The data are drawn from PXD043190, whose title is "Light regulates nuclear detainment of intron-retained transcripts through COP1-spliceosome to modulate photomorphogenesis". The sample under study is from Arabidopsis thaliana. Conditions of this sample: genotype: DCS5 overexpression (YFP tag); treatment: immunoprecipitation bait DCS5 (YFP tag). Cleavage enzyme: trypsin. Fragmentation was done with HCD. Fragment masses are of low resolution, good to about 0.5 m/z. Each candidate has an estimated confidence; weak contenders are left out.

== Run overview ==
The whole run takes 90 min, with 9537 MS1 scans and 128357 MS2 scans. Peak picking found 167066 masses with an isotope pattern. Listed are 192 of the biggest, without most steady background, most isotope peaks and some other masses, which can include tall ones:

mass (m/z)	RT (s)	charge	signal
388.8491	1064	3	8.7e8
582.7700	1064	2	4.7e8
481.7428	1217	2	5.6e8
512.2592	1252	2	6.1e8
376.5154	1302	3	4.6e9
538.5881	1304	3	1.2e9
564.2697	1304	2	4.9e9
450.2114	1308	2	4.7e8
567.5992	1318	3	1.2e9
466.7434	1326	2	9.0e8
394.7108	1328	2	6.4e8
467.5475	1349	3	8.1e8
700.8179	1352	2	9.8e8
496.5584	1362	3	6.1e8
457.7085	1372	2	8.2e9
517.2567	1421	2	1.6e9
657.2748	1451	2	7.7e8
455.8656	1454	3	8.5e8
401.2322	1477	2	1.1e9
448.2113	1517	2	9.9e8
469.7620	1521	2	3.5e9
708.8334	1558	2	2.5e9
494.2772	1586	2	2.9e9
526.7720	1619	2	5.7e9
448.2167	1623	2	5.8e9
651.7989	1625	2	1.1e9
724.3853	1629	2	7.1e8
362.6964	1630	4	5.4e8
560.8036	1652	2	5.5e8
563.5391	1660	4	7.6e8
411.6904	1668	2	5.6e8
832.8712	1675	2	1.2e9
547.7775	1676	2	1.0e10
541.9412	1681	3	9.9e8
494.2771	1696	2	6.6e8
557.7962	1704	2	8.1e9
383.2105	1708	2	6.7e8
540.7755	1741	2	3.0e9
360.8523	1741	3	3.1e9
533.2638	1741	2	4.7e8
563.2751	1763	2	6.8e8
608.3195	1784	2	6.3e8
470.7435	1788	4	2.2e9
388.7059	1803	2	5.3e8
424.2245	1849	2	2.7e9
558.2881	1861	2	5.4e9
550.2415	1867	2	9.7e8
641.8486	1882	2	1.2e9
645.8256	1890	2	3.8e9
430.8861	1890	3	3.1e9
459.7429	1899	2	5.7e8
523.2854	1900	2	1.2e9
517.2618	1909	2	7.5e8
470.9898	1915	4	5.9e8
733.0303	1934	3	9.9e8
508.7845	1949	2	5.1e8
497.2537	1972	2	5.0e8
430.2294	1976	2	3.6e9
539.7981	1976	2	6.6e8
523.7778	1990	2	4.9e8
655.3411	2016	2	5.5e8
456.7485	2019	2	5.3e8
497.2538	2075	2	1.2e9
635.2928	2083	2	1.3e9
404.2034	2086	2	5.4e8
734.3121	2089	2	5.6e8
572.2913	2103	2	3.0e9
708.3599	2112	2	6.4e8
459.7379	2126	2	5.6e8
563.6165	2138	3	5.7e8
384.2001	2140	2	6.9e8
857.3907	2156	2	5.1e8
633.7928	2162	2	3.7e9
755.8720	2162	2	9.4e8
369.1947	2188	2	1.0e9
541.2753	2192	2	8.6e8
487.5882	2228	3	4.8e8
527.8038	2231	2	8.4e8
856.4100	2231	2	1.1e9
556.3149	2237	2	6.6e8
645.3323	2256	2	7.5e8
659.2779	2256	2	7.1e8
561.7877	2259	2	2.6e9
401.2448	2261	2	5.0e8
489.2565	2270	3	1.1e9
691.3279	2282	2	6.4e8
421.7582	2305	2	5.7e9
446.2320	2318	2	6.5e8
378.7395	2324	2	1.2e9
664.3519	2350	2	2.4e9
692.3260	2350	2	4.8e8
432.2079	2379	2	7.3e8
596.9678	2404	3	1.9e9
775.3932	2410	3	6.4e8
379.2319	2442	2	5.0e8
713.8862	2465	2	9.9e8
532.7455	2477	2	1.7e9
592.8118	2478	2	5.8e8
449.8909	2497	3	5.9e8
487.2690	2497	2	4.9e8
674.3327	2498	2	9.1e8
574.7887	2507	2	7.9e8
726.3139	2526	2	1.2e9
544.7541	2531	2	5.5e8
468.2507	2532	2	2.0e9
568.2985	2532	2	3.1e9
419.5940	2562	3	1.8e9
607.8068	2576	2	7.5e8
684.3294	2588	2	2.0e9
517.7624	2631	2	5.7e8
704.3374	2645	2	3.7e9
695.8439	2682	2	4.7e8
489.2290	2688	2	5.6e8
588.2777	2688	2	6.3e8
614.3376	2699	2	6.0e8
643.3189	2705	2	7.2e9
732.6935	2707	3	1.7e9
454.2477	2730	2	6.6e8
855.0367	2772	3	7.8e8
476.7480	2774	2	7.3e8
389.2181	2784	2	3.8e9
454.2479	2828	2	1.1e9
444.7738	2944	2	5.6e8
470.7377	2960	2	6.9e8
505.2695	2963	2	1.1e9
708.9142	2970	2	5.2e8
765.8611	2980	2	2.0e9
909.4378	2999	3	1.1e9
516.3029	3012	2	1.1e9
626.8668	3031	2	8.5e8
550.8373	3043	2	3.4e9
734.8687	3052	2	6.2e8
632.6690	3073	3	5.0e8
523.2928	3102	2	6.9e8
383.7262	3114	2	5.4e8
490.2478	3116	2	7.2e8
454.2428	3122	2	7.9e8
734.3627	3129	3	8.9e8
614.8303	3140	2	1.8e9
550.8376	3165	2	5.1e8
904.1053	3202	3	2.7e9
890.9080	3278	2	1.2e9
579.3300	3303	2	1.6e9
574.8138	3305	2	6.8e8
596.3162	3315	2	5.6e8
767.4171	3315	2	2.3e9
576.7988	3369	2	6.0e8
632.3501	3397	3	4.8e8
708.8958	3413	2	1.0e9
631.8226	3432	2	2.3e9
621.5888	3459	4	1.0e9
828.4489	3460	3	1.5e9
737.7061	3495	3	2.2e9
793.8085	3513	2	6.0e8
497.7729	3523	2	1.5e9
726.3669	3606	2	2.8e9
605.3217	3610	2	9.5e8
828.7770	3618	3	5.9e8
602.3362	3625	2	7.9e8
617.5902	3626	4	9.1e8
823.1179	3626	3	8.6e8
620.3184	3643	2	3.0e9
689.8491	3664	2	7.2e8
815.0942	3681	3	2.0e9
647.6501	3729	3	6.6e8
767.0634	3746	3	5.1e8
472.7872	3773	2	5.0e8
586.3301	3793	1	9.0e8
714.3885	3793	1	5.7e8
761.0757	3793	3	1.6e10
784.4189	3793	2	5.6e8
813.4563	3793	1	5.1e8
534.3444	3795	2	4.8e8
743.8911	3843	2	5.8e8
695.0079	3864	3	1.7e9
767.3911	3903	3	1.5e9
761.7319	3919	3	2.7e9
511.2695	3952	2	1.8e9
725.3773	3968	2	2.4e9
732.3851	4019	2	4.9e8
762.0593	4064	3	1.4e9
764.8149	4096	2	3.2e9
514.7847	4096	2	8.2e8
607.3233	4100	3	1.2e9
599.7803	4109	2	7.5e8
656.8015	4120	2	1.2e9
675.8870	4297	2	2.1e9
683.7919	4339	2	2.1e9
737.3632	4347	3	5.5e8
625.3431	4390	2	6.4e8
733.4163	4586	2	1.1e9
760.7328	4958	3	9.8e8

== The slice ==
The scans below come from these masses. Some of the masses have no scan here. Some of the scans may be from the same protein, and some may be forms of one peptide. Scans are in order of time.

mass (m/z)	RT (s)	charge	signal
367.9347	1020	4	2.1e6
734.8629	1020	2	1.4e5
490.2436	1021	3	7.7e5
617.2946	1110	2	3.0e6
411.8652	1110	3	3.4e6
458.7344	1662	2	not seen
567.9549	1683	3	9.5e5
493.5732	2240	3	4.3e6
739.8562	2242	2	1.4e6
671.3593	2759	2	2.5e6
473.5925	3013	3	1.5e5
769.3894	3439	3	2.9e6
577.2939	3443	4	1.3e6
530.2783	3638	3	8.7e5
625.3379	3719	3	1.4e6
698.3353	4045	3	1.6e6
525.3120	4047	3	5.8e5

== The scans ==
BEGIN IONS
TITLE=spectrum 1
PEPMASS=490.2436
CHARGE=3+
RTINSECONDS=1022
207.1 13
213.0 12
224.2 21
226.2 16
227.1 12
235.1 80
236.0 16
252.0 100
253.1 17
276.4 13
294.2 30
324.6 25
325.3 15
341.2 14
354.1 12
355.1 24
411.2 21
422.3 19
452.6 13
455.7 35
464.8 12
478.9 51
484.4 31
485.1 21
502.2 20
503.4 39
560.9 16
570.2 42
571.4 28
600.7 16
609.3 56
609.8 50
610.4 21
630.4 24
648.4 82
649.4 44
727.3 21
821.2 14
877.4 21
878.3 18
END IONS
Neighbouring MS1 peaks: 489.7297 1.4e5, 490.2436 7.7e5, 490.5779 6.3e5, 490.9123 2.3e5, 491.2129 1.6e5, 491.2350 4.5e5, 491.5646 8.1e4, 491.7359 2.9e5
Suggested sequence: NHPDKGGDPEKFK (near certain)
What each peak is: 294.2 [y2] | 422.3 [y3] | 276.4 [y4++] | 648.4 [y5] | 877.4 [y8] | 503.4 [y9++] | 560.9 [y10++] | 609.3 [y11++] | 452.6 [y12+++] | 252.0 [b2] | 325.3 [b6++] | 354.1 [b7++] | 821.2 [b8] | 630.4 [y5-H2O] | 224.2 [a2] | 411.2 [b8++ or y7++] | 484.4 [precursor-H2O+++]

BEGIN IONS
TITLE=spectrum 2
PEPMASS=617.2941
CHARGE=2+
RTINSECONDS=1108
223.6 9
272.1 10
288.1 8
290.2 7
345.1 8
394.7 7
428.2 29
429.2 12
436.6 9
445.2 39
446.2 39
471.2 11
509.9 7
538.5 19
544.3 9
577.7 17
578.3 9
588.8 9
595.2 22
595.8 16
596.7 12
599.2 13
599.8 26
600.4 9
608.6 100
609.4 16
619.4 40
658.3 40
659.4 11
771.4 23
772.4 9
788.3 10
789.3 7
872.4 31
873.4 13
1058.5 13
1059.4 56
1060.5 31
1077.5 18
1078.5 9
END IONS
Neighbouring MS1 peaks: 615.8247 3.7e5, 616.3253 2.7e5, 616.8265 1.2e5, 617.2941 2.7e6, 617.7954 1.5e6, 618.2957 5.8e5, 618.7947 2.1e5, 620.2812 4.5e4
Suggested sequence: GTGETINDRDR (near certain)
What each peak is: 290.2 [y2] | 394.7 [y6++] | 445.2 [y7++] | 509.9 [y8++] | 538.5 [y9++] | 588.8 [y10++] | 345.1 [b4] | 1059.4 [b10] | 272.1 [y2-H2O] | 544.3 [y4-NH3] | 658.3 [y5-NH3] | 872.4 [y7-NH3] | 1058.5 [y9-NH3] | 428.2 [b5-H2O or y3-H2O] | 446.2 [y3 or b5] | 771.4 [y6-NH3 or b8-NH3] | 788.3 [b8 or y6] | 608.6 [precursor-H2O++] | 659.4 [y5-NH3 13C] | 873.4 [y7-NH3 13C] | 1060.5 [b10 13C]

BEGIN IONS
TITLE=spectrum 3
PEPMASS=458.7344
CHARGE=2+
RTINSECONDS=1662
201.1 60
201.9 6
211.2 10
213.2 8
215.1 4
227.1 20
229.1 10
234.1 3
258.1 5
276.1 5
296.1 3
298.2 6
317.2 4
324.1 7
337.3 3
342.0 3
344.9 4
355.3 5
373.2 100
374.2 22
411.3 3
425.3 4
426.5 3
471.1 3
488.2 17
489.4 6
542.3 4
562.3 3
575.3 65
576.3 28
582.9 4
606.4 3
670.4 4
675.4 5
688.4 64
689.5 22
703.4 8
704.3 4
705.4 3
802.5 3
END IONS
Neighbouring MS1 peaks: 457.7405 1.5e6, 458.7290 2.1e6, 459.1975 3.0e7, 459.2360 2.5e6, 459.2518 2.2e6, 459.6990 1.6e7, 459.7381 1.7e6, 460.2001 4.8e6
Suggested sequence: EVLSDPEK (near certain)
What each peak is: 276.1 [y2] | 373.2 [y3] | 488.2 [y4] | 575.3 [y5] | 688.4 [y6] | 229.1 [b2] | 258.1 [y2-H2O] | 355.3 [y3-H2O] | 670.4 [y6-H2O] | 211.2 [b2-H2O] | 324.1 [b3-H2O] | 411.3 [b4-H2O] | 201.1 [a2] | 374.2 [y3 13C] | 576.3 [y5 13C] | 689.5 [y6 13C]

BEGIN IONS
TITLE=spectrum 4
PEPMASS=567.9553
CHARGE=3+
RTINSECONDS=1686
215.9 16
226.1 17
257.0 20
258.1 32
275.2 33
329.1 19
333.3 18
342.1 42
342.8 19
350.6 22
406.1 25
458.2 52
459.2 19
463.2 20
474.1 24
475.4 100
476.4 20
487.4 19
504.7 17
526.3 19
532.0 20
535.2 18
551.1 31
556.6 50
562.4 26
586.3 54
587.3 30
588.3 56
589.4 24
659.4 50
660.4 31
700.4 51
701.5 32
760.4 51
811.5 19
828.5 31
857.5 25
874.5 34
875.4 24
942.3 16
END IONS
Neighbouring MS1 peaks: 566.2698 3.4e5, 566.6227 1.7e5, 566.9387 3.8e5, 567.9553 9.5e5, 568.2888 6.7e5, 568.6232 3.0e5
Suggested sequence: GREDQNQNTAISIQK (near certain)
What each peak is: 275.2 [y2] | 475.4 [y4] | 588.3 [y5] | 659.4 [y6] | 760.4 [y7] | 874.5 [y8] | 458.2 [b4] | 586.3 [b5] | 700.4 [b6] | 350.6 [b6++] | 828.5 [b7] | 942.3 [b8] | 463.2 [b8-NH3++ or b8-H2O++] | 459.2 [b4 13C] | 476.4 [y4 13C] | 589.4 [y5 13C] | 875.4 [y8 13C]

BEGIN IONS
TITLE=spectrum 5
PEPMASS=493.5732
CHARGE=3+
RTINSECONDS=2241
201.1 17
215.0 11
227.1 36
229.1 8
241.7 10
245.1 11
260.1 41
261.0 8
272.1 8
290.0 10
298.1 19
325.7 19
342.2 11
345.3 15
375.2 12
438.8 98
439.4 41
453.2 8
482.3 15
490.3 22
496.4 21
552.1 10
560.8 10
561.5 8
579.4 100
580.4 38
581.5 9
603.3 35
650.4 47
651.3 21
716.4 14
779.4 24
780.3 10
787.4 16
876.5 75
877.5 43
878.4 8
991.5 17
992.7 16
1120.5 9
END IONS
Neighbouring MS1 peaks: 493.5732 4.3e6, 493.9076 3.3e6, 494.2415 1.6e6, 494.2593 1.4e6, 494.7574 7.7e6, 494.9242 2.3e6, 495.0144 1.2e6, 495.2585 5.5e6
Suggested sequence: GMAVEDPEAPHGLR (near certain)
What each peak is: 345.3 [y3] | 482.3 [y4] | 241.7 [y4++] | 579.4 [y5] | 650.4 [y6] | 779.4 [y7] | 876.5 [y8] | 438.8 [y8++] | 991.5 [y9] | 496.4 [y9++] | 1120.5 [y10] | 560.8 [y10++] | 260.1 [b3] | 603.3 [b6] | 490.3 [b10-H2O++] | 580.4 [y5 13C] | 651.3 [y6 13C] | 780.3 [y7 13C] | 877.5 [y8 13C]

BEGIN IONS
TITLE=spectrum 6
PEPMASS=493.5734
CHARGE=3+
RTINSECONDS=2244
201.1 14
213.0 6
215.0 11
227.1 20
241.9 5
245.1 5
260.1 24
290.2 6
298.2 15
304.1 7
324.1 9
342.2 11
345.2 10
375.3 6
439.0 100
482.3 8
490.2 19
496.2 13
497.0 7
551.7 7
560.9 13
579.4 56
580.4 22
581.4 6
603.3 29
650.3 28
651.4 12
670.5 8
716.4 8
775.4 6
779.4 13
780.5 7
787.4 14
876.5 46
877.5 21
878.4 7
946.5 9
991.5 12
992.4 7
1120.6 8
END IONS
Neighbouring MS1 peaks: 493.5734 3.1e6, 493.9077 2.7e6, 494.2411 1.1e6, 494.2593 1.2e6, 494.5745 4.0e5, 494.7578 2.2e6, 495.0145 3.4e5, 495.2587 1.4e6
The same precursor as scan 5 and at about the same time. Recurring here: scan 5's y6, y7, y8, y8++, y9, y9++, y10 and y10++.
Suggested sequence: GMAVEDPEAPHGLR (near certain)
What each peak is: 345.2 [y3] | 482.3 [y4] | 241.9 [y4++] | 579.4 [y5] | 290.2 [y5++] | 650.3 [y6] | 779.4 [y7] | 876.5 [y8] | 439.0 [y8++] | 991.5 [y9] | 496.2 [y9++] | 1120.6 [y10] | 560.9 [y10++] | 260.1 [b3] | 603.3 [b6] | 551.7 [y10-H2O++] | 490.2 [b10-H2O++] | 580.4 [y5 13C] | 651.4 [y6 13C] | 780.5 [y7 13C] | 877.5 [y8 13C] | 992.4 [y9 13C]

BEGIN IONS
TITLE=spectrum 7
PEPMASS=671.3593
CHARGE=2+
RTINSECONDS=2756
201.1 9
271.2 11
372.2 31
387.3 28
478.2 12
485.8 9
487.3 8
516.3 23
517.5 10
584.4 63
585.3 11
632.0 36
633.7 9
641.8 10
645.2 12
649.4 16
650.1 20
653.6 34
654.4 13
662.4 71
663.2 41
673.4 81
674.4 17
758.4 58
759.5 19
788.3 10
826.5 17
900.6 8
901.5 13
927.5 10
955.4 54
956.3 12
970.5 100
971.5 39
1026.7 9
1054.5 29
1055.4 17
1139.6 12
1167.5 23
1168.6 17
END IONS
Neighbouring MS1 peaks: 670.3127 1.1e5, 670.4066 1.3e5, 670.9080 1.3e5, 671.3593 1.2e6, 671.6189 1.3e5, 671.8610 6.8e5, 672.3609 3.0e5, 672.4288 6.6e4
Suggested sequence: GTGRPDLEEVLR (near certain)
What each peak is: 387.3 [y3] | 516.3 [y4] | 645.2 [y5] | 758.4 [y6] | 970.5 [y8] | 485.8 [y8++] | 372.2 [b4] | 584.4 [b6] | 826.5 [b8] | 955.4 [b9] | 478.2 [b9++] | 1054.5 [b10] | 1167.5 [b11] | 271.2 [y2-NH3] | 927.5 [a9] | 1139.6 [a11] | 662.4 [precursor-H2O++] | 585.3 [b6 13C] | 759.5 [y6 13C] | 956.3 [b9 13C] | 971.5 [y8 13C] | 1055.4 [b10 13C] | 1168.6 [b11 13C]

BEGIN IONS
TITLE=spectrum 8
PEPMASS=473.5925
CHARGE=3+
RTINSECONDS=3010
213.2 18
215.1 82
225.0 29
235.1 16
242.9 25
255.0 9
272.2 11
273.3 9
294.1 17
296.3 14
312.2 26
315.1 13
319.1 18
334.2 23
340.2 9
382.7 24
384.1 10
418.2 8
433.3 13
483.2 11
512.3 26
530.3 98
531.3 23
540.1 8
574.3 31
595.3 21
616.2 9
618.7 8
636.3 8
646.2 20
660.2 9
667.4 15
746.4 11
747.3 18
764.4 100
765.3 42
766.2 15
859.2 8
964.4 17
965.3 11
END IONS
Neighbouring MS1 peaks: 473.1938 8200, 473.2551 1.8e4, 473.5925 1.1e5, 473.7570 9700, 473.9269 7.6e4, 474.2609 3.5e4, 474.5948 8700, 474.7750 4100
Suggested sequence: VIELSLPHPNGDK (near certain)
What each peak is: 319.1 [y3] | 433.3 [y4] | 530.3 [y5] | 667.4 [y6] | 334.2 [y6++] | 764.4 [y7] | 382.7 [y7++] | 964.4 [y9] | 483.2 [y9++] | 213.2 [b2] | 747.3 [y7-NH3] | 531.3 [y5 13C] | 765.3 [y7 13C] | 965.3 [y9 13C]

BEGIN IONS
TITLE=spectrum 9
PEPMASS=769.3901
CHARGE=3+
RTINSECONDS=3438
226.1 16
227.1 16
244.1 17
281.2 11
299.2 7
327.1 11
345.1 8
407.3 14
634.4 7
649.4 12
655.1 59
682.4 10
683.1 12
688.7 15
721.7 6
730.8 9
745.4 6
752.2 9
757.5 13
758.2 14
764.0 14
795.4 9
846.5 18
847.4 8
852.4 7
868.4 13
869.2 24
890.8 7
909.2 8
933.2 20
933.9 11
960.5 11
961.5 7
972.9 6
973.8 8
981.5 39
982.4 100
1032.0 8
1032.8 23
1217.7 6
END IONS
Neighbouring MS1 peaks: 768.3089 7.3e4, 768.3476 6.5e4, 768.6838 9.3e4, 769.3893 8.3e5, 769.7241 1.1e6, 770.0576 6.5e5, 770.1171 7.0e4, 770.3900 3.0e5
Suggested sequence: ENTPEFEELEKNPDKVFLK (near certain)
What each peak is: 407.3 [y3] | 634.4 [y5] | 846.5 [y7] | 960.5 [y8] | 1217.7 [y10] | 795.4 [y13++] | 868.4 [y14++] | 933.2 [y15++] | 981.5 [y16++] | 655.1 [y16+++] | 1032.0 [y17++] | 688.7 [y17+++] | 244.1 [b2] | 345.1 [b3] | 226.1 [b2-H2O] | 327.1 [b3-H2O] | 730.8 [b12++ or y12++] | 961.5 [y8 13C]

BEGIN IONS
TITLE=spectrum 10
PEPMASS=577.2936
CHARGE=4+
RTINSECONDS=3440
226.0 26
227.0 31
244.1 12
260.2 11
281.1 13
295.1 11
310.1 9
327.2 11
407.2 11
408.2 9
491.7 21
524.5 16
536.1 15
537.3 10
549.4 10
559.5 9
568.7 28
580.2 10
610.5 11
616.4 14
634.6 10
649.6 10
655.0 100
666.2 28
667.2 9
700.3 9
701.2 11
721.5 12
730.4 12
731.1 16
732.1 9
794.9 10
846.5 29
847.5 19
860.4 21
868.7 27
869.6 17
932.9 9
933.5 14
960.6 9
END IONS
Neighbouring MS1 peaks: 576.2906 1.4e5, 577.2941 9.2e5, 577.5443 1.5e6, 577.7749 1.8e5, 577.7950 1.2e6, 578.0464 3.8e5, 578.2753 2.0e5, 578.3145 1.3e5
The same neutral mass as scan 9, at another charge and at about the same time. Recurring here: scan 9's b2, y3, y5, y7, y8, y14++, y15++ and y16+++.
Suggested sequence: ENTPEFEELEKNPDKVFLK (near certain)
What each peak is: 260.2 [y2] | 407.2 [y3] | 634.6 [y5] | 846.5 [y7] | 960.6 [y8] | 666.2 [y11++] | 730.4 [y12++] | 794.9 [y13++] | 868.7 [y14++] | 933.5 [y15++] | 655.0 [y16+++] | 244.1 [b2] | 731.1 [b12++] | 616.4 [y5-H2O] | 227.0 [b2-NH3] | 327.2 [b3-H2O] | 700.3 [b6-H2O] | 847.5 [y7 13C]

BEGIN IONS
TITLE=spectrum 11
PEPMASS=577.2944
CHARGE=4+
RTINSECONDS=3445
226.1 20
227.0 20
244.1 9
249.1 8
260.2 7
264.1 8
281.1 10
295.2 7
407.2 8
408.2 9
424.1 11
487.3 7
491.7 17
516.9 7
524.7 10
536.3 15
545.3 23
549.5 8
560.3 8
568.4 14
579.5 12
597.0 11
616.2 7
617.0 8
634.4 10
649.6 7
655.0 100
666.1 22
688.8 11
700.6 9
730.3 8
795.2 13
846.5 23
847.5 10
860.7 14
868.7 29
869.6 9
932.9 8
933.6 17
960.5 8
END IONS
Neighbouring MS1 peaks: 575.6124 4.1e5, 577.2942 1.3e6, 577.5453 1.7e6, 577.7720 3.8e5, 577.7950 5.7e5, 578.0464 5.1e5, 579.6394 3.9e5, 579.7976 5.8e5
The same neutral mass as scan 9, in a different charge state and at about the same time. Recurring here: that scan's y3, y5, y7, y8, y13++, y14++, y15++ and y16+++.
Suggested sequence: ENTPEFEELEKNPDKVFLK (near certain)
What each peak is: 260.2 [y2] | 407.2 [y3] | 634.4 [y5] | 846.5 [y7] | 960.5 [y8] | 666.1 [y11++] | 730.3 [y12++] | 487.3 [y12+++] | 795.2 [y13++] | 868.7 [y14++] | 579.5 [y14+++] | 932.9 [y15++] | 655.0 [y16+++] | 244.1 [b2] | 226.1 [b2-H2O] | 545.3 [b9++ or y9++]

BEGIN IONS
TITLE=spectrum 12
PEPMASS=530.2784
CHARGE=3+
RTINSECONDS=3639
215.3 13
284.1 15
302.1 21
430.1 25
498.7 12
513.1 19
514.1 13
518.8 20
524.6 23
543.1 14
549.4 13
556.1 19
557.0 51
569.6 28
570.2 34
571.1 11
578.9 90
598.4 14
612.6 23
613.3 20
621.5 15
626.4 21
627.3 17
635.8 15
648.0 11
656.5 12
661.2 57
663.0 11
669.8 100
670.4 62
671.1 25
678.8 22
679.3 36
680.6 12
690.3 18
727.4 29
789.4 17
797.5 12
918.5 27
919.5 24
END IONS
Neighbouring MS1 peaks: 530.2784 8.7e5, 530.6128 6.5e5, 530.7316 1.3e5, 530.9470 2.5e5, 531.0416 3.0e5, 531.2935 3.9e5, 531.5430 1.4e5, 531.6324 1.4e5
Suggested sequence: KGEDLFVEHTISLT (toss-up) / KGEDLFVEHTLSLT (toss-up)
These differ only by I and L, which have the same mass.
What each peak is (top candidate): 430.1 [b4] | 690.3 [b6] | 789.4 [b7] | 918.5 [b8] | 578.9 [b10++] | 635.8 [b11++] | 679.3 [b12++] | 302.1 [y3-H2O] | 626.4 [b11-H2O++] | 669.8 [b12-H2O++] | 570.2 [b10-H2O++ or b10-NH3++] | 524.6 [precursor-H2O+++]

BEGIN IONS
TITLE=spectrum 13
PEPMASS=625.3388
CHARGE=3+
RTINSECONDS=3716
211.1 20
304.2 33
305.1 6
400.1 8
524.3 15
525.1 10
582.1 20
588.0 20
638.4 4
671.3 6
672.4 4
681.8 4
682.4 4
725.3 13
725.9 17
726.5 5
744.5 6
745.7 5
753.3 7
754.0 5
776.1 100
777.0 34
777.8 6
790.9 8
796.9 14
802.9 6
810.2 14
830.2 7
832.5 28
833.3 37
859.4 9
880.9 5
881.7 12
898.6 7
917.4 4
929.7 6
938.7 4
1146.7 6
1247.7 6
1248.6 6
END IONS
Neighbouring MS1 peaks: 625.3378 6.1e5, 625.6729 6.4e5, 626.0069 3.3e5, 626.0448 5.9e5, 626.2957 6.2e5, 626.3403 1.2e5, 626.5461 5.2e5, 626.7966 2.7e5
Suggested sequence: LPITSSLDIYVPRDER (near certain)
What each peak is: 304.2 [y2] | 524.3 [y8++] | 582.1 [y9++] | 638.4 [y10++] | 681.8 [y11++] | 725.3 [y12++] | 776.1 [y13++] | 832.5 [y14++] | 880.9 [y15++] | 588.0 [y15+++] | 211.1 [b2] | 753.3 [y6-H2O] | 917.4 [y7-NH3]

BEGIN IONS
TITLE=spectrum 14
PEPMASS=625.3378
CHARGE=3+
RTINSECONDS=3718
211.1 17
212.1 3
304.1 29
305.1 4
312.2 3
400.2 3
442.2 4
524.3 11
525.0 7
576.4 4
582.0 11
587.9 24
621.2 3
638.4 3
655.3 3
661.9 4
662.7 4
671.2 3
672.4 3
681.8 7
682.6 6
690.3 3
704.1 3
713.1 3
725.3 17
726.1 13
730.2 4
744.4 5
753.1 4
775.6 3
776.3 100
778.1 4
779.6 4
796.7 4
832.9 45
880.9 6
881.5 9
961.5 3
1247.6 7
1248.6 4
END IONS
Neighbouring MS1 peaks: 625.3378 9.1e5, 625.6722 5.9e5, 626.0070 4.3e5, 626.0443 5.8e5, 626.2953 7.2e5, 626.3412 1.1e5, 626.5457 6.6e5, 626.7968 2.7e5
Same precursor as scan 13 and at about the same time. Shared peaks include scan 13's y9++, y10++, y11++, y12++, y13++, y14++, y15++ and y15+++.
Suggested sequence: LPITSSLDIYVPRDER (near certain)
What each peak is: 304.1 [y2] | 672.4 [y5] | 524.3 [y8++] | 582.0 [y9++] | 638.4 [y10++] | 681.8 [y11++] | 725.3 [y12++] | 776.3 [y13++] | 832.9 [y14++] | 880.9 [y15++] | 587.9 [y15+++] | 211.1 [b2] | 655.3 [y5-NH3]

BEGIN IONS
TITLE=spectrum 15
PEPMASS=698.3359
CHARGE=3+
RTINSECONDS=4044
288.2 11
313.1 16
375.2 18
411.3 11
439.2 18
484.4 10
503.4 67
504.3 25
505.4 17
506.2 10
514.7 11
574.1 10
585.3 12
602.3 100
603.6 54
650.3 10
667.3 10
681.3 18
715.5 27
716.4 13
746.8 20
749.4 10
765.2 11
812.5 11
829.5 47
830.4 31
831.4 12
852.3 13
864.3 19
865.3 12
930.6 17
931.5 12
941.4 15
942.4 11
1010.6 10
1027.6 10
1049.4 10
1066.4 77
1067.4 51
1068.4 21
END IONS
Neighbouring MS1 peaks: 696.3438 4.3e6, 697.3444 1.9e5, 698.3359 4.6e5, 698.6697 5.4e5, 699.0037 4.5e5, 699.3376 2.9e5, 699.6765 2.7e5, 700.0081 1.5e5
Suggested sequence: unknown

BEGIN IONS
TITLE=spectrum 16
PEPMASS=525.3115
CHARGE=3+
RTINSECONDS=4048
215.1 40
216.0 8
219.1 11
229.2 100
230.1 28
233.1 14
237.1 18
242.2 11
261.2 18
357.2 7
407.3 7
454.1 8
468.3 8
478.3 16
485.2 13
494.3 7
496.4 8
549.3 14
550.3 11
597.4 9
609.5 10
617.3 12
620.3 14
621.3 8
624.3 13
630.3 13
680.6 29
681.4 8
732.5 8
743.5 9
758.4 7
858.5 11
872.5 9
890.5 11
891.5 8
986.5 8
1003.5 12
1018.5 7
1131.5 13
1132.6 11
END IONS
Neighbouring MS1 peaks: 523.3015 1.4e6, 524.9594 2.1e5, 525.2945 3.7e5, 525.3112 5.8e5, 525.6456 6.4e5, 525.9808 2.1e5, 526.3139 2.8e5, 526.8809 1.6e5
Suggested sequence: TLLFLKDDGTLKPL (near certain)
What each peak is: 229.2 [y2] | 357.2 [y3] | 743.5 [y7] | 858.5 [y8] | 986.5 [y9] | 624.3 [y11++] | 680.6 [y12++] | 454.1 [y12+++] | 215.1 [b2] | 1003.5 [b9] | 609.5 [b11++] | 407.3 [b7-H2O++]

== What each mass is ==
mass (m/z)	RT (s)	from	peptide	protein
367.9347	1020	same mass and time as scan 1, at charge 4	NHPDKGGDPEKFK	ATJ3 (or a close relative)
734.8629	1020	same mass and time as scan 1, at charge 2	NHPDKGGDPEKFK	ATJ3 (or a close relative)
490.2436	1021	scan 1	NHPDKGGDPEKFK	ATJ3 (or a close relative)
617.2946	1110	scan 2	GTGETINDRDR	ATJ3 (or a close relative)
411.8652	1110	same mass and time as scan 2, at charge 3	GTGETINDRDR	ATJ3 (or a close relative)
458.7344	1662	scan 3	EVLSDPEK	ATJ3 (or a close relative)
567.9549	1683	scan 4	GREDQNQNTAISIQK	PME18
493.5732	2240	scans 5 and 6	GMAVEDPEAPHGLR	LOX1
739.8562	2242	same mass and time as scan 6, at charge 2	GMAVEDPEAPHGLR	LOX1
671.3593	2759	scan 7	GTGRPDLEEVLR	SS2
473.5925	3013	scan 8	VIELSLPHPNGDK	LOX1
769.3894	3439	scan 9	ENTPEFEELEKNPDKVFLK	LOX1
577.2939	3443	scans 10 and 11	ENTPEFEELEKNPDKVFLK	LOX1
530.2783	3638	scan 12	KGEDLFVEHTISLT (I or L uncertain)	ATJ3 (or a close relative)
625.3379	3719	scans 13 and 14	LPITSSLDIYVPRDER	LOX1
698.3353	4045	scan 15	unknown	-
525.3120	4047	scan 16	TLLFLKDDGTLKPL	LOX1

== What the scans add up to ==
- Scans 1, 2, 3 and 12: 4 peptides of Chaperone protein dnaJ 3 (ATJ3, Q94AW8). These scans cover residues 41-53, 60-67, 196-206 and 268-281 of its 420 residues. Each could also come from a close relative.
- Scans 5, 6, 8, 9, 10, 11, 13, 14 and 16: 5 peptides of Linoleate 9S-lipoxygenase 1 (LOX1, Q06327). These scans cover residues 248-263, 454-480, 610-623 and 739-757 of its 859 residues.